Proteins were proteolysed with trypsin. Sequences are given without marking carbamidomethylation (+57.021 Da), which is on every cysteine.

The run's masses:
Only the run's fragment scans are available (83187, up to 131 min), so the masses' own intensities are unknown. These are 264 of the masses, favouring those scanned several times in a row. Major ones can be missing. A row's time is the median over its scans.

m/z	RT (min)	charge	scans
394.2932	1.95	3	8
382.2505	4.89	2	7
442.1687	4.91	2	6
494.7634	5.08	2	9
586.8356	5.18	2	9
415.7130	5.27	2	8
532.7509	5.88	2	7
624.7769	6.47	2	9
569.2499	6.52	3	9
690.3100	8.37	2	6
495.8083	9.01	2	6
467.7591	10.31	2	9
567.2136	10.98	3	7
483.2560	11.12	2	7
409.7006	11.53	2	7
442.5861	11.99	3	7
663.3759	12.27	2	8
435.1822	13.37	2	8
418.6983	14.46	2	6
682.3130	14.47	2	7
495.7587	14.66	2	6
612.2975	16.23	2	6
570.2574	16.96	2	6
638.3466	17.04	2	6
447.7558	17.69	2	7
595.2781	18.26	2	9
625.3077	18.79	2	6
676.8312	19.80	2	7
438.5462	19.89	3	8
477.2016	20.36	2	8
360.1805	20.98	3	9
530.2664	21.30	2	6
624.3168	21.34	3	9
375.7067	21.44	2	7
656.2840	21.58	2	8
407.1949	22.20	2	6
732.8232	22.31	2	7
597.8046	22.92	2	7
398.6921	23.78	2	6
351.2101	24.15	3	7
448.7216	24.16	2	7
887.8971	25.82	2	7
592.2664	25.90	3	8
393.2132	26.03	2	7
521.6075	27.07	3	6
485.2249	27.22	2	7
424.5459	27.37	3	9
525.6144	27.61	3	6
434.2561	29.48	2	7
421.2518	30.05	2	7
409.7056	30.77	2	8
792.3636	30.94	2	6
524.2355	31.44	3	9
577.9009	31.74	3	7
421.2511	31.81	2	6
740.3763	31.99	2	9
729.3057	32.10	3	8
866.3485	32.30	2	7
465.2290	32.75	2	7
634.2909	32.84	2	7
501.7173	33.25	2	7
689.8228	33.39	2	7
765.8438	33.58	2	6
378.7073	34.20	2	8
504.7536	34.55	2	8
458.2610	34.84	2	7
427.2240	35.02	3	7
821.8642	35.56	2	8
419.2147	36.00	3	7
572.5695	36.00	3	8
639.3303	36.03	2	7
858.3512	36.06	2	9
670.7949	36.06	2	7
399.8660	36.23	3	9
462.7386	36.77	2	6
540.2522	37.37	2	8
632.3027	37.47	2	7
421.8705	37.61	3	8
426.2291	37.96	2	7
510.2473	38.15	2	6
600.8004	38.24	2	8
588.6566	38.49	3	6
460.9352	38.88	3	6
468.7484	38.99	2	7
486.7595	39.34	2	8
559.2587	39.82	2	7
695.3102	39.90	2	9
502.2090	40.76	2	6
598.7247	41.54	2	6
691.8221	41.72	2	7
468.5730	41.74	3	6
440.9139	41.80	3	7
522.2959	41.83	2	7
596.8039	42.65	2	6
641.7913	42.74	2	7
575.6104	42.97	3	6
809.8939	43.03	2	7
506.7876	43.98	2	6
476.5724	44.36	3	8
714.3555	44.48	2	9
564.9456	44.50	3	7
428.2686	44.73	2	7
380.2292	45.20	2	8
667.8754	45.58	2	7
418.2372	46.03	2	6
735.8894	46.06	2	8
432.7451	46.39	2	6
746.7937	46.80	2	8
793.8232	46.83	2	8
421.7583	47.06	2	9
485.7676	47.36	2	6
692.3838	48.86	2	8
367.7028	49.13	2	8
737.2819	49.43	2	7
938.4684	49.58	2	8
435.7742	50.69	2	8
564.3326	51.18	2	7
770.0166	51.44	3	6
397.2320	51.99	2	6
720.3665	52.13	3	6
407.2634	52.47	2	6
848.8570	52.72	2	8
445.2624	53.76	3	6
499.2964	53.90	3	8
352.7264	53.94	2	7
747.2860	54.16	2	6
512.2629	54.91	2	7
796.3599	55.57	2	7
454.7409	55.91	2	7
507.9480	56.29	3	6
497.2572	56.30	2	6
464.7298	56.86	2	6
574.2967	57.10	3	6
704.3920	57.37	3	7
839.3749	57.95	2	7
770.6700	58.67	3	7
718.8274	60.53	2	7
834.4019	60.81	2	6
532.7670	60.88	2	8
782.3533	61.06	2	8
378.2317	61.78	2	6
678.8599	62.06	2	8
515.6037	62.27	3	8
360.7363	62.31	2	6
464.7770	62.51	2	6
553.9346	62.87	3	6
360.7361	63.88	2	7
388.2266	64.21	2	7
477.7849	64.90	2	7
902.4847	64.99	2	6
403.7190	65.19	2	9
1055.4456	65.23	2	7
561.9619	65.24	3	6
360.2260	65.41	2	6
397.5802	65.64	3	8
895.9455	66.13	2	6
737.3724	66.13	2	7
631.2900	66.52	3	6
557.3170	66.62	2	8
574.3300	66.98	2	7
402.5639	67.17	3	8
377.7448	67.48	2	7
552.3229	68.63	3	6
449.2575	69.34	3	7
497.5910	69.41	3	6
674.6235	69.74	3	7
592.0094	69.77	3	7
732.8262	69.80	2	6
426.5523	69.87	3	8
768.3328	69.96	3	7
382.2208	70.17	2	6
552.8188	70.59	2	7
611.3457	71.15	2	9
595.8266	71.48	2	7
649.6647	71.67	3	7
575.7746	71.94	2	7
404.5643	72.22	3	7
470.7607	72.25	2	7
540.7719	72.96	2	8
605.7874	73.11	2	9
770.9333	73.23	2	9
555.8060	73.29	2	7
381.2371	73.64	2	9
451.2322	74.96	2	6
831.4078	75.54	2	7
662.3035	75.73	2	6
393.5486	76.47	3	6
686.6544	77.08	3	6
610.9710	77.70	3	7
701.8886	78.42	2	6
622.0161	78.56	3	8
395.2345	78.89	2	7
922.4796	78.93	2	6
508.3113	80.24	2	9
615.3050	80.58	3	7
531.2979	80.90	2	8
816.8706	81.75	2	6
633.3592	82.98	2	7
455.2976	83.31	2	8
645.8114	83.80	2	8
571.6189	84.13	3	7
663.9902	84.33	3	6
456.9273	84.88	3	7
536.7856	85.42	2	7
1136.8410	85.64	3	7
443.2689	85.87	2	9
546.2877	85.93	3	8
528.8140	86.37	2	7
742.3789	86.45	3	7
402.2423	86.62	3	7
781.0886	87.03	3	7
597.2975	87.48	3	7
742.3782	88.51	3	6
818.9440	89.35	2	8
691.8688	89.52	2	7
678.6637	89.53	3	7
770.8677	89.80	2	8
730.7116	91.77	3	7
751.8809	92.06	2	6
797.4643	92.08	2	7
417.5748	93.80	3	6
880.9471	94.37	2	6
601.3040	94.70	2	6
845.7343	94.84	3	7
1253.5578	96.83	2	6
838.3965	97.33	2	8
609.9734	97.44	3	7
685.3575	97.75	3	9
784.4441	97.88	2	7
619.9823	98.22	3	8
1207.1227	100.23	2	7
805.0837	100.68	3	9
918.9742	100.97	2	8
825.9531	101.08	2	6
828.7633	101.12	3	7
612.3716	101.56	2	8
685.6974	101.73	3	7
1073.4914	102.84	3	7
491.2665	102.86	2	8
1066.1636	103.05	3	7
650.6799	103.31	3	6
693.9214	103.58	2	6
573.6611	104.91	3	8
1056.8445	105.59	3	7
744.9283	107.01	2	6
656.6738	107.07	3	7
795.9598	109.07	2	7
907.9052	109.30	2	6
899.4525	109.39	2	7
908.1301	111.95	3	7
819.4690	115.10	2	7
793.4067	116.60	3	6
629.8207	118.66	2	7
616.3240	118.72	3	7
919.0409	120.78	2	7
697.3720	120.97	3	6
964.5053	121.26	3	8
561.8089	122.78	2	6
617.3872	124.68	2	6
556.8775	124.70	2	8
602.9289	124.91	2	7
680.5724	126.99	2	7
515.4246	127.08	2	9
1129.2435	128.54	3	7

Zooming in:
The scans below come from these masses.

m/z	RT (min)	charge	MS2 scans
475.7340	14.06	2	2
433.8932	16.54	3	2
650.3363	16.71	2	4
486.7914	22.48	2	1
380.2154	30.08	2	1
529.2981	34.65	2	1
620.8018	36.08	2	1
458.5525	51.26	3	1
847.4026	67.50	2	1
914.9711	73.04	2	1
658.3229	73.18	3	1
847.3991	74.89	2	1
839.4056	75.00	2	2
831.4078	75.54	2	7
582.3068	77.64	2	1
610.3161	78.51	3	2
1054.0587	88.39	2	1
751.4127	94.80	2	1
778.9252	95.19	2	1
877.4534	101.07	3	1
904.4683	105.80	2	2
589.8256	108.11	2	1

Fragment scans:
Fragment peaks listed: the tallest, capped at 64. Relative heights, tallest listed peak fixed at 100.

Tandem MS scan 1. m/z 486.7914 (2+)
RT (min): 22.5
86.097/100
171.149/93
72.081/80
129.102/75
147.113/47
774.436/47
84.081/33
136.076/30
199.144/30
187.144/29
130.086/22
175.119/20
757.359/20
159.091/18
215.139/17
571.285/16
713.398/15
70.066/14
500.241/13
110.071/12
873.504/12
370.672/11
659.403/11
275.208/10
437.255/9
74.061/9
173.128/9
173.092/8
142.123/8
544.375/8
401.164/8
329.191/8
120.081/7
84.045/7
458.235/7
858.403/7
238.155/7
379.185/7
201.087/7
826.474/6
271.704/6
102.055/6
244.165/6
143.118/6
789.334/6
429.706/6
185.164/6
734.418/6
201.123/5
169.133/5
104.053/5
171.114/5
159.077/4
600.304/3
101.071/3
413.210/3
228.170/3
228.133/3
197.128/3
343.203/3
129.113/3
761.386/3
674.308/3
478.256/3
Top hit: VVDDGLVKK
Est. probability: 80%
Runners-up: n/a
Assigned peaks: imm(L/I) (86.097), a2+ (171.149), imm(V) (72.081), y1-H2O+ (129.102), y1+ (147.113), y7+ (774.436), imm(K-NH3) (84.081), b2+ (199.144), y1-NH3+ (130.086), y8+ (873.504), y6+ (659.403), y2+ (275.208), y8++ (437.255), int DDGL (401.164), b8+ (826.474), int GL-CO (143.118), int GL (171.114), int VK (228.170)

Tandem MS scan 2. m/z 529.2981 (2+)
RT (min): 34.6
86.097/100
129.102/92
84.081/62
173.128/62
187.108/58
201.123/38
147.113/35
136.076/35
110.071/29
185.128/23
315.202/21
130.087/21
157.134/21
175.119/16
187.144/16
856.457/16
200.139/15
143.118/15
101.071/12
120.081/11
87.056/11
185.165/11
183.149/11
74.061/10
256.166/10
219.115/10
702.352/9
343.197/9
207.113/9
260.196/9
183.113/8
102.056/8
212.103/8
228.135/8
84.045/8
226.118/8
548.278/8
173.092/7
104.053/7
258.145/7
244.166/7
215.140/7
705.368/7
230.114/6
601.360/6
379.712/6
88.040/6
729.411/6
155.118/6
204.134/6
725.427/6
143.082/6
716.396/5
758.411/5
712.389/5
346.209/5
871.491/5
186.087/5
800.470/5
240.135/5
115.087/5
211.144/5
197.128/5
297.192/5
Top hit: TVMTIHNLK as its M+1 isotope
Est. probability: 95%
Runners-up: n/a
Assigned peaks: imm(L/I) (86.097), y1-H2O+ (129.102), imm(K-NH3) (84.081), a2+ (173.128), b2+ (201.123), y1+ (147.113), imm(H) (110.071), y1-NH3+ (130.087), y7+ (856.457), imm(N) (87.056), a1+ (74.061), y2+ (260.196), b2-H2O+ (183.113), imm(M) (104.053), y6+ (725.427)

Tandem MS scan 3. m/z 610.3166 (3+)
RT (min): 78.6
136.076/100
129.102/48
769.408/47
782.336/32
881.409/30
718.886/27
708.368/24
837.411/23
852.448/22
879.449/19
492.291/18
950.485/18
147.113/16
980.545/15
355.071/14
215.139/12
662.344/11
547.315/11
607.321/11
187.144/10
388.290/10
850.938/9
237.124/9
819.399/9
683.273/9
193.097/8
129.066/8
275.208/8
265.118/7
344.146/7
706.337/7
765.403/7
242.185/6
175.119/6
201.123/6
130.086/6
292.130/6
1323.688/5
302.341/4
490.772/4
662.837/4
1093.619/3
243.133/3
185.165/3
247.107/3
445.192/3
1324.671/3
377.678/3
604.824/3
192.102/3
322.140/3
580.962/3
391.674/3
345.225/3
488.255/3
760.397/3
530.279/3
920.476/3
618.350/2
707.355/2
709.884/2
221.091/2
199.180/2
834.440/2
Top hit: AGYTLDDIKSFDDLKK
Est. probability: 99%
Runners-up: n/a
Assigned peaks: imm(Y) (136.076), y1-H2O+ (129.102), y13++ (769.408), y12++ (718.886), y7+ (852.448), y15++ (879.449), y1+ (147.113), y8+ (980.545), int TL (215.139), y11++ (662.344), y9++ (547.315), int TL-CO (187.144), y3+ (388.290), y14++ (850.938), int YT-CO (237.124), int GY-CO (193.097), b2+ (129.066), y2+ (275.208), int YT (265.118), int LDD (344.146), y6+ (765.403), int IK (242.185), y1-NH3+ (130.086), b3+ (292.130), y11+ (1323.688), y8++ (490.772), y9+ (1093.619), int YT-H2O (247.107), int TLDD (445.192), y10++ (604.824), int GYT (322.140), b5-H2O+ (488.255), y13-H2O++ (760.397), y5+ (618.350), y12-H2O++ (709.884), int GY (221.091), y7-H2O+ (834.440)
Likely co-fragmented peptide: ASQHGSDVVIETDFGLR [z=3] - y1+ (175.119), y3+ (345.225), y4+ (492.291), y5+ (607.321), b7+ (683.273), y6+ (708.368), b8+ (782.336), y7+ (837.411), b9+ (881.409)

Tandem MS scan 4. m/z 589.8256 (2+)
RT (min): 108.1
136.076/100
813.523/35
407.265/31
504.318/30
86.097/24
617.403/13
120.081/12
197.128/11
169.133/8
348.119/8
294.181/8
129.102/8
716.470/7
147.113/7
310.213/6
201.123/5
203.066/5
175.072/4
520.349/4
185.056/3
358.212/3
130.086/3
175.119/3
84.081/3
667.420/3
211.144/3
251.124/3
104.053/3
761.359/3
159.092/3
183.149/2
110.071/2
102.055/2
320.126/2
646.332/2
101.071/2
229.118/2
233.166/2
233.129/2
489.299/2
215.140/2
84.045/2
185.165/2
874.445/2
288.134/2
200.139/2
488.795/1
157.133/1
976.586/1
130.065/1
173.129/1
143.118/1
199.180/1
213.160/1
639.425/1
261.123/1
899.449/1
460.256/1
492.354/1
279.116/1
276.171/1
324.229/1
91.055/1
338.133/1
Top hit: DSYPVLPIFK
Est. probability: 99%
Runners-up: n/a
Assigned peaks: imm(Y) (136.076), y7+ (813.523), y3+ (407.265), y4+ (504.318), imm(L/I) (86.097), y5+ (617.403), imm(F) (120.081), int PV (197.128), int PV-CO (169.133), b3-H2O+ (348.119), y2+ (294.181), y1-H2O+ (129.102), y6+ (716.470), y1+ (147.113), int PVL (310.213), b2+ (203.066), a2+ (175.072), int PVLPI (520.349), b2-H2O+ (185.056), int PIF (358.212), y1-NH3+ (130.086), imm(K-NH3) (84.081), int PVLPIF (667.420), int LP (211.144), int LP-CO (183.149), int YP-CO (233.129), y8++ M+1 (489.299), int VL-CO (185.165), y8++ (488.795), y8+ (976.586), int VL (213.160), int YP (261.123), y2-H2O+ (276.171), int LPI (324.229), a3+ (338.133)

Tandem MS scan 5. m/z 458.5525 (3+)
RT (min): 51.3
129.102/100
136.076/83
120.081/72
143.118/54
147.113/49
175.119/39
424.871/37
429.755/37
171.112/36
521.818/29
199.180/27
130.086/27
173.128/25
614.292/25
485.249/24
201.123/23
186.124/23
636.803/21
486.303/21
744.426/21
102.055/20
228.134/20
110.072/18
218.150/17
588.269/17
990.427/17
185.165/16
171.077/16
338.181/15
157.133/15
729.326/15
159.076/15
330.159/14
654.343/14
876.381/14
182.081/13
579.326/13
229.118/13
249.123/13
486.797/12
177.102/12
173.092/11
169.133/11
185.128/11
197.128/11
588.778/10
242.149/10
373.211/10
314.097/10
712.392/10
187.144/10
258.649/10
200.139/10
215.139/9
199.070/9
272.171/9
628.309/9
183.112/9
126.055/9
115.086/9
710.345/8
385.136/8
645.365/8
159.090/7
Top hit: TPGKNFDEFYR
Est. probability: 99%
Runners-up: n/a
Assigned peaks: imm(Y) (136.076), imm(F) (120.081), y1+ (175.119), y10+++ (424.871), a2+ (171.112), y4+ (614.292), y3+ (485.249), y10++ (636.803), imm(E) (102.055), a3+ (228.134), y7+ (990.427), y2+ (338.181), y6+ (876.381), b6-NH3+ (628.309)

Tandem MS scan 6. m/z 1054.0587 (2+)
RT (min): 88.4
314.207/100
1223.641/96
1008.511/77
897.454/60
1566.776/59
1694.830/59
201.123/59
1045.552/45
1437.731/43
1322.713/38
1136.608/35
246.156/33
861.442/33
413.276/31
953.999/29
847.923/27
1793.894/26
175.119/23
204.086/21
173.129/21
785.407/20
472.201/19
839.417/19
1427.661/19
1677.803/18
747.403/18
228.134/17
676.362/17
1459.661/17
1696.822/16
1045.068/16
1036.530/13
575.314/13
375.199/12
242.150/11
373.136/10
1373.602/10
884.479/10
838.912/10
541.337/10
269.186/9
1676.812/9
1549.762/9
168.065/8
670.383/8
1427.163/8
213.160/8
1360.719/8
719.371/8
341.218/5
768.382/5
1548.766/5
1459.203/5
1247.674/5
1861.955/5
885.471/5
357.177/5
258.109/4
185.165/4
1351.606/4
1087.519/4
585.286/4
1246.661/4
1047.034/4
Top hit: SLIVQEDVSKFNATSLEAR
Est. probability: 99%
Runners-up: n/a
Assigned peaks: b3+ (314.207), y11+ (1223.641), y9+ (1008.511), y16++ (897.454), y14+ (1566.776), y15+ (1694.830), b2+ (201.123), p-NH3++ (1045.552), y13+ (1437.731), y12+ (1322.713), y10+ (1136.608), y2+ (246.156), y8+ (861.442), b4+ (413.276), y17++ (953.999), y15++ (847.923), y16+ (1793.894), y1+ (175.119), a2+ (173.129), b7+ (785.407), int VQED (472.201), y15-NH3++ (839.417), y15-NH3+ (1677.803), y7+ (747.403), int VQ (228.134), y6+ (676.362), y5+ (575.314), y3+ (375.199), int QED (373.136), b8+ (884.479), y15-H2O++ (838.912), b5+ (541.337), y15-H2O+ (1676.812), y14-NH3+ (1549.762), b6+ (670.383), int IV (213.160), b12+ (1360.719), y13++ (719.371), int IVQ (341.218), b7-NH3+ (768.382), y14-H2O+ (1548.766), b11+ M+1 (1247.674), b17+ (1861.955), int VQE (357.177), int QE (258.109), int IV-CO (185.165), b11+ (1246.661)

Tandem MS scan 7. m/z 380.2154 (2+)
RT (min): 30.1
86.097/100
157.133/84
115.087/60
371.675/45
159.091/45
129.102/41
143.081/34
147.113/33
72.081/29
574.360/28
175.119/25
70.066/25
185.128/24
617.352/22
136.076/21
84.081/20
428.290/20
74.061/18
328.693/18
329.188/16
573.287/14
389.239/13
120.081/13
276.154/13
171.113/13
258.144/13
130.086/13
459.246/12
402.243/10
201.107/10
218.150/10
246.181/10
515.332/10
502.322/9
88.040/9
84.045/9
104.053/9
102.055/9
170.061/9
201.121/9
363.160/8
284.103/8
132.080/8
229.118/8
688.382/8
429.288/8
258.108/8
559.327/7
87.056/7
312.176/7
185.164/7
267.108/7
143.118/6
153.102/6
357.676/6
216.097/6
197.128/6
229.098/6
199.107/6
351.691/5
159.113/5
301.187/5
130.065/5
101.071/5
Top hit: AADILEK
Est. probability: 98%
Runners-up: n/a
Assigned peaks: imm(L/I) (86.097), a2+ (115.087), y1-H2O+ (129.102), b2+ (143.081), y1+ (147.113), y5+ (617.352), imm(K-NH3) (84.081), y3+ (389.239), y2+ (276.154), y2-H2O+ (258.144), y1-NH3+ (130.086), y4+ (502.322), imm(D) (88.040), imm(E-H2O) (84.045), imm(E) (102.055), y6+ (688.382), b3+ (258.108)

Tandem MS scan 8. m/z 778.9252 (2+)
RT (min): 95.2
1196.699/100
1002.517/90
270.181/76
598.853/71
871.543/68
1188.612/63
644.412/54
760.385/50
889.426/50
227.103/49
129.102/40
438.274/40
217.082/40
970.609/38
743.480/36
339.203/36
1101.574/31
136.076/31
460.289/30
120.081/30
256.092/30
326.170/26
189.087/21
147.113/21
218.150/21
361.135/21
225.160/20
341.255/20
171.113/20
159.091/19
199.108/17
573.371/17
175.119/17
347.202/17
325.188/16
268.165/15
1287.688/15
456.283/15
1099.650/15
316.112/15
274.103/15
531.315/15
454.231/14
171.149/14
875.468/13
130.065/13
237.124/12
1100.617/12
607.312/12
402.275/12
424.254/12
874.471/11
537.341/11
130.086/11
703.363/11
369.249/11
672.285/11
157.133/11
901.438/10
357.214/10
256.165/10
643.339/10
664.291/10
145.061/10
Top hit: IGVVSVIEGGDEAIAK
Est. probability: 90%
Runners-up: n/a
Assigned peaks: y10+ (1002.517), b3+ (270.181), y12+ (1188.612), y8+ (760.385), y9+ (889.426), y1-H2O+ (129.102), b5-H2O+ (438.274), y11+ (1101.574), y1+ (147.113), y2+ (218.150), a4+ (341.255), b2+ (171.113), y13+ (1287.688), b5+ (456.283), int DEA (316.112), y5+ (531.315), y4+ (402.275), b6-H2O+ (537.341), y1-NH3+ (130.086), y7+ (703.363), b4+ (369.249), int GVV (256.165)

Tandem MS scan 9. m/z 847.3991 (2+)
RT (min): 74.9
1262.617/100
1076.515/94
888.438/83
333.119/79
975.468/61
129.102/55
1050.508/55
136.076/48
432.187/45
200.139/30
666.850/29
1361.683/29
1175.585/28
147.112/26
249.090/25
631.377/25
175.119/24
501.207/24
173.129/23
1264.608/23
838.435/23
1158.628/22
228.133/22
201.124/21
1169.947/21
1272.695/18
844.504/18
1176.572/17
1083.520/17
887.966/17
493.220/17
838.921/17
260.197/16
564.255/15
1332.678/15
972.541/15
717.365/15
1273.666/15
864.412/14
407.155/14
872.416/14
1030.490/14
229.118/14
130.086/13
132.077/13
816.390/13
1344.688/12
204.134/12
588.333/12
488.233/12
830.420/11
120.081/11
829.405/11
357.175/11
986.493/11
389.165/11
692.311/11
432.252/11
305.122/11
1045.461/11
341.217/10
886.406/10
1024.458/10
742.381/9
Top hit: NW(+31.99)VSVTSPVQASACR
Est. probability: 90%
Runners-up: n/a
Assigned peaks: y12+ (1262.617), y10+ (1076.515), y8+ (888.438), b2+ (333.119), y9+ (975.468), b3+ (432.187), int VQ-CO (200.139), y13+ (1361.683), y11+ (1175.585), y1+ (175.119), b4-H2O+ (501.207), int VT-CO (173.129), int VQ (228.133), int VT (201.124), y4+ (493.220), y5+ (564.255), y9++ (488.233), y6+ (692.311), a2+ (305.122)

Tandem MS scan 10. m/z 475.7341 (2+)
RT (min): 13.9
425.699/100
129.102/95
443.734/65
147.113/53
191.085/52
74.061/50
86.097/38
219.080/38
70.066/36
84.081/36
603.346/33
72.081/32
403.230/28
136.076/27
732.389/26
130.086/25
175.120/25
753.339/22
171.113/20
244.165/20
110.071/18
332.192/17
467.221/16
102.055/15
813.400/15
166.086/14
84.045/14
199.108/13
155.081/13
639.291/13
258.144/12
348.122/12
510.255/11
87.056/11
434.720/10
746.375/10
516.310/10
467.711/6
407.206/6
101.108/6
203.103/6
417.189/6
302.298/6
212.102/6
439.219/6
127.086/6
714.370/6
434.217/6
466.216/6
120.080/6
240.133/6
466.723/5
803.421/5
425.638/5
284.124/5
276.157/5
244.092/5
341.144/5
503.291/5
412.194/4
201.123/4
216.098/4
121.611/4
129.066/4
Top hit: M(+15.99)AESIAGQK
Est. probability: 99%
Runners-up: n/a
Assigned peaks: y1-H2O+ (129.102), p-CH4SO++ (443.734), y1+ (147.113), a2+ (191.085), imm(L/I) (86.097), b2+ (219.080), imm(K-NH3) (84.081), y6+ (603.346), y4+ (403.230), y7+ (732.389), y1-NH3+ (130.086), y3+ (332.192), p-NH3++ (467.221), imm(E) (102.055), imm(E-H2O) (84.045), b2-CH4SO+ (155.081), y2-NH3+ (258.144), b3+ (348.122), y5+ (516.310), imm(K) (101.108), y7-H2O+ (714.370), p-H2O++ (466.723), y8+ (803.421), b3-CH4SO+ (284.124)

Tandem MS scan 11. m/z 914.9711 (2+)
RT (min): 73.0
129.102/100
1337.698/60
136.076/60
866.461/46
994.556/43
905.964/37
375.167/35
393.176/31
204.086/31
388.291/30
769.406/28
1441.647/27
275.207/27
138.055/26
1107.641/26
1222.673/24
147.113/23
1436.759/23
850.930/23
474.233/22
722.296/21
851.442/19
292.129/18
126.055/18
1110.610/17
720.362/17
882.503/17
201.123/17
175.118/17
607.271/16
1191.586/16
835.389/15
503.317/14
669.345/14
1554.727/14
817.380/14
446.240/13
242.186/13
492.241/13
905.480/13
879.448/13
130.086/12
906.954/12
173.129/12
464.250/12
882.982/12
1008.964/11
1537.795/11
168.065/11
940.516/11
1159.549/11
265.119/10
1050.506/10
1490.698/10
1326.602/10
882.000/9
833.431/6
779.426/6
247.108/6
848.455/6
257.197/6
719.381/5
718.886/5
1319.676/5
Same neutral mass as scan 3, in a different charge state, but 6 min earlier. The peaks in common include that scan's b3+, y1+, y2+, y3+, y12++, y13++, y14++ and y15++.
Top hit: AGYTLDDIKSFDDLKK
Est. probability: 99%
Runners-up: n/a
Assigned peaks: y1-H2O+ (129.102), imm(Y) (136.076), p-H2O++ (905.964), b4-H2O+ (375.167), b4+ (393.176), y3+ (388.291), y13++ (769.406), b13+ (1441.647), y2+ (275.207), y1+ (147.113), y12+ (1436.759), y14++ (850.930), b3+ (292.129), y4+ (503.317), b14+ (1554.727), y15++ (879.448), y1-NH3+ (130.086), y13+ (1537.795), y2-H2O+ (257.197), y12++ (718.886)

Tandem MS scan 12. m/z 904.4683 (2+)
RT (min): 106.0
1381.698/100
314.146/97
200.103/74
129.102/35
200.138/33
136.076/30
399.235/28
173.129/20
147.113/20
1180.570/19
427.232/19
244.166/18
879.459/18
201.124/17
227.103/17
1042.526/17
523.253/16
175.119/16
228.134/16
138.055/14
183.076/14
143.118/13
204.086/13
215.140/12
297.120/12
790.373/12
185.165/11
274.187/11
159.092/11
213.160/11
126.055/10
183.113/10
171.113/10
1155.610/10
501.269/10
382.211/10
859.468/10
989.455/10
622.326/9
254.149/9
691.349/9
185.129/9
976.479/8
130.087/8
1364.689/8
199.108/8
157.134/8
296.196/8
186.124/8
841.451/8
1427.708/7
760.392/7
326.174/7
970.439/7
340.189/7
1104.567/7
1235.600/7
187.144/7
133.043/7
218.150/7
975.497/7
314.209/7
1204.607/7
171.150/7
Top hit: AQNIPELYGSLVFNDK
Est. probability: 99%
Runners-up: n/a
Assigned peaks: y12+ (1381.698), b3+ (314.146), b2+ (200.103), y1-H2O+ (129.102), int NI-CO (200.138), imm(Y) (136.076), a4+ (399.235), int SL-CO (173.129), y1+ (147.113), b4+ (427.232), y8+ (879.459), int SL (201.124), int PE (227.103), y9+ (1042.526), y4+ (523.253), int NI (228.134), b2-NH3+ (183.076), b3-NH3+ (297.120), int LV-CO (185.165), int LV (213.160), int SL-H2O (183.113), y10+ (1155.610), y5+ (622.326), y12++ (691.349), y1-NH3+ (130.087), y12-NH3+ (1364.689), int PE-CO (199.108), int IPE (340.189)

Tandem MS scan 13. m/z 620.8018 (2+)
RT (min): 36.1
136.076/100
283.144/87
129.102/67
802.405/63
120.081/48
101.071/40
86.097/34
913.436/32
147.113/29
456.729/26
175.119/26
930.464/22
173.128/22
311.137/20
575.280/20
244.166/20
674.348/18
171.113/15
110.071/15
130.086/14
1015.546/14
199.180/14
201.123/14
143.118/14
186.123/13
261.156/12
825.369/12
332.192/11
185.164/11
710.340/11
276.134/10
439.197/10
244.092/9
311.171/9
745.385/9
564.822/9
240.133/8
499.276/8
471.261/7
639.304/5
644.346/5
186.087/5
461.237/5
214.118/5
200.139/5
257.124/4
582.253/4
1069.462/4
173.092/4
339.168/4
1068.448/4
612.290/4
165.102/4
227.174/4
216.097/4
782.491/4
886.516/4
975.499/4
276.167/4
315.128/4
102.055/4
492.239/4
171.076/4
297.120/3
Top hit: YFQGAVNEANK
Est. probability: 99%
Runners-up: n/a
Assigned peaks: imm(Y) (136.076), a2+ (283.144), y1-H2O+ (129.102), y8+ (802.405), imm(F) (120.081), imm(Q) (101.071), y9-NH3+ (913.436), y1+ (147.113), y9-H2O++ (456.729), y9+ (930.464), b2+ (311.137), y5+ (575.280), y6+ (674.348), int AV (171.113), y1-NH3+ (130.086), int AV-CO (143.118), int VN-CO (186.123), y2+ (261.156), y3+ (332.192), int FQ (276.134), b3+ (439.197), int NE (244.092), y7+ (745.385), int QG (186.087), y4+ (461.237), int VN (214.118), int QGA (257.124), p-NH3++ (612.290), int NE-CO (216.097), int NEA (315.128), imm(E) (102.055), int NEA-H2O (297.120)

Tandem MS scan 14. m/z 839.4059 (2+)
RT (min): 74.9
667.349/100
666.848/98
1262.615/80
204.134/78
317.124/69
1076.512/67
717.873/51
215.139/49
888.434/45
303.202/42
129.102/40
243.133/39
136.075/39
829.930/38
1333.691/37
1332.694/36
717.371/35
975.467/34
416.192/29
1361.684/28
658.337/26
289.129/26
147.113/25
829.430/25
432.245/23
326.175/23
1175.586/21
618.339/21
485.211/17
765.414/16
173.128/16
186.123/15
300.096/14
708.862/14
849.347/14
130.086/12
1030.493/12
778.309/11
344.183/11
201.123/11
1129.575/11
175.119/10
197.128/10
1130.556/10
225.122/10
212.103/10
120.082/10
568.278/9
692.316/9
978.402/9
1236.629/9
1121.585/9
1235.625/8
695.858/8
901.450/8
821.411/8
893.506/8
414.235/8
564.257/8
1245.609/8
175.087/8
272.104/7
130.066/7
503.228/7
Against scan 9, this peptide measures about 15.99 Da lighter. Recurring here: scan 9's y5+, y6+, y8+, y9+, y10+, y11+, y12+ and y13+. Moved by the same mass: that scan's b2+ to 317.124, b3+ to 416.192.
Top hit: NW(+15.99)VSVTSPVQASACR
Est. probability: 75%
Runners-up: n/a
Assigned peaks: y12+ (1262.615), b2+ (317.124), y10+ (1076.512), y8+ (888.434), y9+ (975.467), b3+ (416.192), y13+ (1361.684), a2+ (289.129), y11+ (1175.586), b4-H2O+ (485.211), b2-NH3+ (300.096), y1+ (175.119), y6+ (692.316), y5+ (564.257), b4+ (503.228)

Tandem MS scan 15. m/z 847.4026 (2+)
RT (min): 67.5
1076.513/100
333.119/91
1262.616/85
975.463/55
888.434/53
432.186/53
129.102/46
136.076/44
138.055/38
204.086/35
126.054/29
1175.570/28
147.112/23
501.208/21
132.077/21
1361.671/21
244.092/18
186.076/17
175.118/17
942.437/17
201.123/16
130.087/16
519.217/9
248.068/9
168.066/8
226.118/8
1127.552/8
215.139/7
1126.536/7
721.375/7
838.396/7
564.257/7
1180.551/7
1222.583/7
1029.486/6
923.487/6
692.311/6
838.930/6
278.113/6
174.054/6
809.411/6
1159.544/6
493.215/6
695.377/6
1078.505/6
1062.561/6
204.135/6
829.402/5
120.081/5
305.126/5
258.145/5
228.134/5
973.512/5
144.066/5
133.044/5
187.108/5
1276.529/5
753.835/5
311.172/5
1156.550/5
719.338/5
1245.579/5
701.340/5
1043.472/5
The same precursor as scan 9, but 7 min earlier. The peaks in common include that scan's y5+, y6+, y8+, y9+, y10+, y11+, y12+ and y13+.
Top hit: NW(+31.99)VSVTSPVQASACR
Est. probability: 90%
Runners-up: n/a
Assigned peaks: y10+ (1076.513), b2+ (333.119), y12+ (1262.616), y9+ (975.463), y8+ (888.434), b3+ (432.186), y11+ (1175.570), b4-H2O+ (501.208), y13+ (1361.671), y1+ (175.118), int VT (201.123), b4+ (519.217), p-H2O++ (838.396), y5+ (564.257), y6+ (692.311), y4+ (493.215), a2+ (305.126), int VQ (228.134), imm(C(cam)) (133.044), int VS (187.108), b6+ (719.338), y12-NH3+ (1245.579)

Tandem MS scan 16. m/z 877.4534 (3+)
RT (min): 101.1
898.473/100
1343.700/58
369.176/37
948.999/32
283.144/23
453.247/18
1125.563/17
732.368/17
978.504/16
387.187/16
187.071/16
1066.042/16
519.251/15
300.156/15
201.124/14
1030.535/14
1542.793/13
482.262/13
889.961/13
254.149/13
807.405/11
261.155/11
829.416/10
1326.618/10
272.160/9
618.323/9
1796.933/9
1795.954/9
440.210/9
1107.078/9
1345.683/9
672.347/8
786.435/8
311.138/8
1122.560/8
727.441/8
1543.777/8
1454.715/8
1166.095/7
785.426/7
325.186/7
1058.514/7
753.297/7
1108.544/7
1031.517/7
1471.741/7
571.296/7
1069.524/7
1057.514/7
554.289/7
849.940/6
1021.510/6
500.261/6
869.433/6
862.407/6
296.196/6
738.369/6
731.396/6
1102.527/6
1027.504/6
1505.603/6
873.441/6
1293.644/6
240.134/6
Top hit: DALSLAYTPGVAQPCLEIQKDVNK
Est. probability: 99%
Runners-up: n/a
Assigned peaks: y16++ (898.473), y11+ (1343.700), b4-H2O+ (369.176), y17++ (948.999), int PGVAQ (453.247), b4+ (387.187), b2+ (187.071), y19++ (1066.042), b3+ (300.156), int LS (201.124), y18++ (1030.535), y13+ (1542.793), b5-H2O+ (482.262), y16-NH3++ (889.961), int PGV (254.149), y2+ (261.155), a3+ (272.160), y16+ (1795.954), y11++ (672.347), y12-NH3+ (1454.715), y21++ (1166.095), int PGVA (325.186), y12+ (1471.741), y19-NH3++ (1057.514), y15++ (849.940), y18-H2O++ (1021.510), y6+ (731.396)

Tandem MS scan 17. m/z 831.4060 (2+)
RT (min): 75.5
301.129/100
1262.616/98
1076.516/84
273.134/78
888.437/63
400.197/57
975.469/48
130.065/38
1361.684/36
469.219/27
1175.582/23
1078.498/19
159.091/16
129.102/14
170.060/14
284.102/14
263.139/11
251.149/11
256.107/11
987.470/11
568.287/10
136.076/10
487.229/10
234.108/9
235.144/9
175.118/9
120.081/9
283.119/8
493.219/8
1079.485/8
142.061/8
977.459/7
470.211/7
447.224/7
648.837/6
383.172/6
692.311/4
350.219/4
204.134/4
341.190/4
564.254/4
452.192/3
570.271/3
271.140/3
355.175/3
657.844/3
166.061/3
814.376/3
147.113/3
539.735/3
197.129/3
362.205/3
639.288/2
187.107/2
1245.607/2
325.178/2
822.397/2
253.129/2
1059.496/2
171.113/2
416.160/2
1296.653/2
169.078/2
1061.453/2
Compared with scan 9, this peptide measures about 31.99 Da lighter. The peaks in common include scan 9's y5+, y6+, y8+, y9+, y10+, y11+, y12+ and y13+. Moved by the same mass: that scan's b2+ to 301.129, b3+ to 400.197.
Top hit: NWVSVTSPVQASACR
Est. probability: 99%
Runners-up: n/a
Assigned peaks: b2+ (301.129), y12+ (1262.616), y10+ (1076.516), a2+ (273.134), y8+ (888.437), b3+ (400.197), y9+ (975.469), y13+ (1361.684), b4-H2O+ (469.219), y11+ (1175.582), imm(W) (159.091), b2-NH3+ (284.102), b5-H2O+ (568.287), b4+ (487.229), y1+ (175.118), b2-H2O+ (283.119), y4+ (493.219), b3-NH3+ (383.172), y6+ (692.311), y5+ (564.254), int PV (197.129), int VS (187.107), p-H2O++ (822.397), y10-NH3+ (1059.496)

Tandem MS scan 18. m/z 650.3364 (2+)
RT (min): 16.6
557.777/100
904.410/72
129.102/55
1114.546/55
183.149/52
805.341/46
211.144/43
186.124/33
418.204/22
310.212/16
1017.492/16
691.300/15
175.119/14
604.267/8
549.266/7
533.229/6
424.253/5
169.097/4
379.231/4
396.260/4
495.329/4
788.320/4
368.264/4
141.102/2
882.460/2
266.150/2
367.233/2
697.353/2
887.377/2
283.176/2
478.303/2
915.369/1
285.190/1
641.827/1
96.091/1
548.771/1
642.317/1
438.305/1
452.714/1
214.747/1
Top hit: GKPIVNSADAGDR
Est. probability: 99%
Runners-up: n/a
Assigned peaks: y11++ (557.777), y9+ (904.410), y11+ (1114.546), int PI-CO (183.149), y8+ (805.341), int PI (211.144), b2+ (186.124), y4+ (418.204), int PIV (310.212), y10+ (1017.492), y7+ (691.300), y1+ (175.119), y6+ (604.267), y11-NH3++ (549.266), y5+ (533.229), int PIVN (424.253), b2-NH3+ (169.097), b4-NH3+ (379.231), b4+ (396.260), b5+ (495.329), y8-NH3+ (788.320), a4+ (368.264), b9+ (882.460), b3-NH3+ (266.150), y9-NH3+ (887.377), b3+ (283.176), b5-NH3+ (478.303), p-NH3++ (641.827), y11-H2O++ (548.771), int KPIV (438.305)

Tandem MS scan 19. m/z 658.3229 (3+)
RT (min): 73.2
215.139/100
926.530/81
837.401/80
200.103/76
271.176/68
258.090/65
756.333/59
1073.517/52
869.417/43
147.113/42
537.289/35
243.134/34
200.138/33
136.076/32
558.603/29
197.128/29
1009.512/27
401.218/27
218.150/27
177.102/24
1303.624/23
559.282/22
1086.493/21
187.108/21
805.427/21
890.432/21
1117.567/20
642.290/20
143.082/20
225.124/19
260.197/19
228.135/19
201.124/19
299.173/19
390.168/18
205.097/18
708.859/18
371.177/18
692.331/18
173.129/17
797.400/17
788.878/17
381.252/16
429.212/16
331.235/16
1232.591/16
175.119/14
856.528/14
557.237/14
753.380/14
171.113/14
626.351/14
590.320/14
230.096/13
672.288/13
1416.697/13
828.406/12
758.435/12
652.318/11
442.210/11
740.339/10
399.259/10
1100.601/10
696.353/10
Top hit: AAGVPCIADGGIHYSGDIAK as its M+1 isotope
Est. probability: 99%
Runners-up: n/a
Assigned peaks: y16++ (837.401), b3+ (200.103), a4+ (271.176), y1+ (147.113), y2-H2O+ (200.138), imm(Y) (136.076), y2+ (218.150), y13+ (1303.624), y11++ (559.282), y8+ (890.432), y11+ (1117.567), b2+ (143.082), int AGV (228.135), y2-NH3+ (201.124), b4+ (299.173), y14++ (708.859), int PCI (371.177), y15++ (788.878), y3+ (331.235), y12+ (1232.591), int PCIAD (557.237), y7+ (753.380), y6+ (590.320), y14+ (1416.697), y16-H2O++ (828.406), y13++ (652.318), int PCIA (442.210)

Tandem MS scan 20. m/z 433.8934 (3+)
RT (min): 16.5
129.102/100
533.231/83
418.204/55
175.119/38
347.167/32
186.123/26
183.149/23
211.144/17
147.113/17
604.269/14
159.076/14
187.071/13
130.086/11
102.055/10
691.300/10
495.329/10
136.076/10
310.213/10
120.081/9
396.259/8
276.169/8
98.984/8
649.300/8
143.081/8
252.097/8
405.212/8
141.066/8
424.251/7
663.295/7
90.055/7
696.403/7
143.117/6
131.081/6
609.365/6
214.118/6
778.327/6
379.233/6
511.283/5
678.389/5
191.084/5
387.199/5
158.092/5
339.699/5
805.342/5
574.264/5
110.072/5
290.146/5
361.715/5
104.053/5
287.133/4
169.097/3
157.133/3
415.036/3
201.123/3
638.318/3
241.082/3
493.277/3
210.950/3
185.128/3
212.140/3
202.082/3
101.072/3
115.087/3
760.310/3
The same neutral mass as scan 18, at another charge and at about the same time. The peaks in common include that scan's b4+, b5+, y1+, y4+, y5+, y6+, y7+ and y8+.
Top hit: GKPIVNSADAGDR
Est. probability: 98%
Runners-up: n/a
Assigned peaks: y5+ (533.231), y4+ (418.204), y1+ (175.119), y3+ (347.167), b2+ (186.123), int PI-CO (183.149), int PI (211.144), y6+ (604.269), int SA (159.076), int AD (187.071), y7+ (691.300), b5+ (495.329), int PIV (310.213), b4+ (396.259), int SA-H2O (141.066), b7+ (696.403), int SA-CO (131.081), b6+ (609.365), int VN (214.118), b4-NH3+ (379.233), int PIVNS (511.283), b7-H2O+ (678.389), y1-NH3+ (158.092), b7-H2O++ (339.699), y8+ (805.342), y2+ (290.146), b2-NH3+ (169.097), int NS (202.082)

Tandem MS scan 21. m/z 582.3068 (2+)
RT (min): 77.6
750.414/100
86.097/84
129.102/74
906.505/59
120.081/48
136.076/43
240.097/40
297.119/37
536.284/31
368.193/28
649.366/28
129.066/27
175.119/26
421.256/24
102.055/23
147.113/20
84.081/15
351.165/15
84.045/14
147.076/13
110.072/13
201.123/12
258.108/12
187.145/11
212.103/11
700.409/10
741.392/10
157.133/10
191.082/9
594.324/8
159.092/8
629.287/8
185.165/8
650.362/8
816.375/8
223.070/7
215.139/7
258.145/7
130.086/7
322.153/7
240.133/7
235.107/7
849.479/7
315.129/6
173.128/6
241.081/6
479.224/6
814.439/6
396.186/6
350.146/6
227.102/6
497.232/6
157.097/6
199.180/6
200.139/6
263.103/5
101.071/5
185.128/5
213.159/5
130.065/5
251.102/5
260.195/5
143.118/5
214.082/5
Top hit: QEGFKAIENK
Est. probability: 25%
Runners-up: n/a
Assigned peaks: imm(L/I) (86.097), y1-H2O+ (129.102), y8+ (906.505), imm(F) (120.081), b2-H2O+ (240.097), b3-H2O+ (297.119), imm(E) (102.055), y1+ (147.113), imm(K-NH3) (84.081), imm(E-H2O) (84.045), b2+ (258.108), y1-NH3+ (130.086), y7+ (849.479), b3+ (315.129), b2-NH3+ (241.081), a1+ (101.071)

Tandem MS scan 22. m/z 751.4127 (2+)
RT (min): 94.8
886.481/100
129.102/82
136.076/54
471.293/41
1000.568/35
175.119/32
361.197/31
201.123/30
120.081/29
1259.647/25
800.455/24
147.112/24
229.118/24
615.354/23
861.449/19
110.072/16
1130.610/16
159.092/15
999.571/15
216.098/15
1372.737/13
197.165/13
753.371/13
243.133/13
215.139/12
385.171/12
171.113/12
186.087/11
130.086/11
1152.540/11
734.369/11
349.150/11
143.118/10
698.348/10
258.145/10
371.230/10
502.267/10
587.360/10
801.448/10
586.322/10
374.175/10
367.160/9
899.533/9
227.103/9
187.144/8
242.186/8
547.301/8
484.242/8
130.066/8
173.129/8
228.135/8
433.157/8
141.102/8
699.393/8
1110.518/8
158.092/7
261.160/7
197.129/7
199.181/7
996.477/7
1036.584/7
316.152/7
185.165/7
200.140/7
Top hit: DLSSVTVTIDPVQK
Est. probability: 99%
Runners-up: n/a
Assigned peaks: y1-H2O+ (129.102), y4+ (471.293), y9+ (1000.568), a2+ (201.123), y7+ (800.455), y1+ (147.112), b2+ (229.118), b4-H2O+ (385.171), y1-NH3+ (130.086), y2-NH3+ (258.145), y5+ (586.322), y8+ (899.533), b5-H2O+ (484.242), y6+ (699.393), b3+ (316.152)

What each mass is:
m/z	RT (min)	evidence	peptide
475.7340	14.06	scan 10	M(+15.99)AESIAGQK
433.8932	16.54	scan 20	GKPIVNSADAGDR
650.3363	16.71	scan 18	GKPIVNSADAGDR
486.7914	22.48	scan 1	VVDDGLVKK (uncertain)
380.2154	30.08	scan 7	AADILEK
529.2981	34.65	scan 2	TVMTIHNLK as its M+1 isotope
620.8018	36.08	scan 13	YFQGAVNEANK
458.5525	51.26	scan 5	TPGKNFDEFYR
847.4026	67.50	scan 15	NW(+31.99)VSVTSPVQASACR
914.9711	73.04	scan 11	AGYTLDDIKSFDDLKK
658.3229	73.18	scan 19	AAGVPCIADGGIHYSGDIAK as its M+1 isotope
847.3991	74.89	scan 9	NW(+31.99)VSVTSPVQASACR
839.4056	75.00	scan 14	NW(+15.99)VSVTSPVQASACR (uncertain)
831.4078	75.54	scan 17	NWVSVTSPVQASACR
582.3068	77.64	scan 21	QEGFKAIENK (only a guess)
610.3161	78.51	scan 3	AGYTLDDIKSFDDLKK
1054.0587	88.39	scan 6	SLIVQEDVSKFNATSLEAR
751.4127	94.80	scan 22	DLSSVTVTIDPVQK
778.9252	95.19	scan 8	IGVVSVIEGGDEAIAK
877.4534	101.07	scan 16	DALSLAYTPGVAQPCLEIQKDVNK
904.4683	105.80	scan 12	AQNIPELYGSLVFNDK
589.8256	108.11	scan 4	DSYPVLPIFK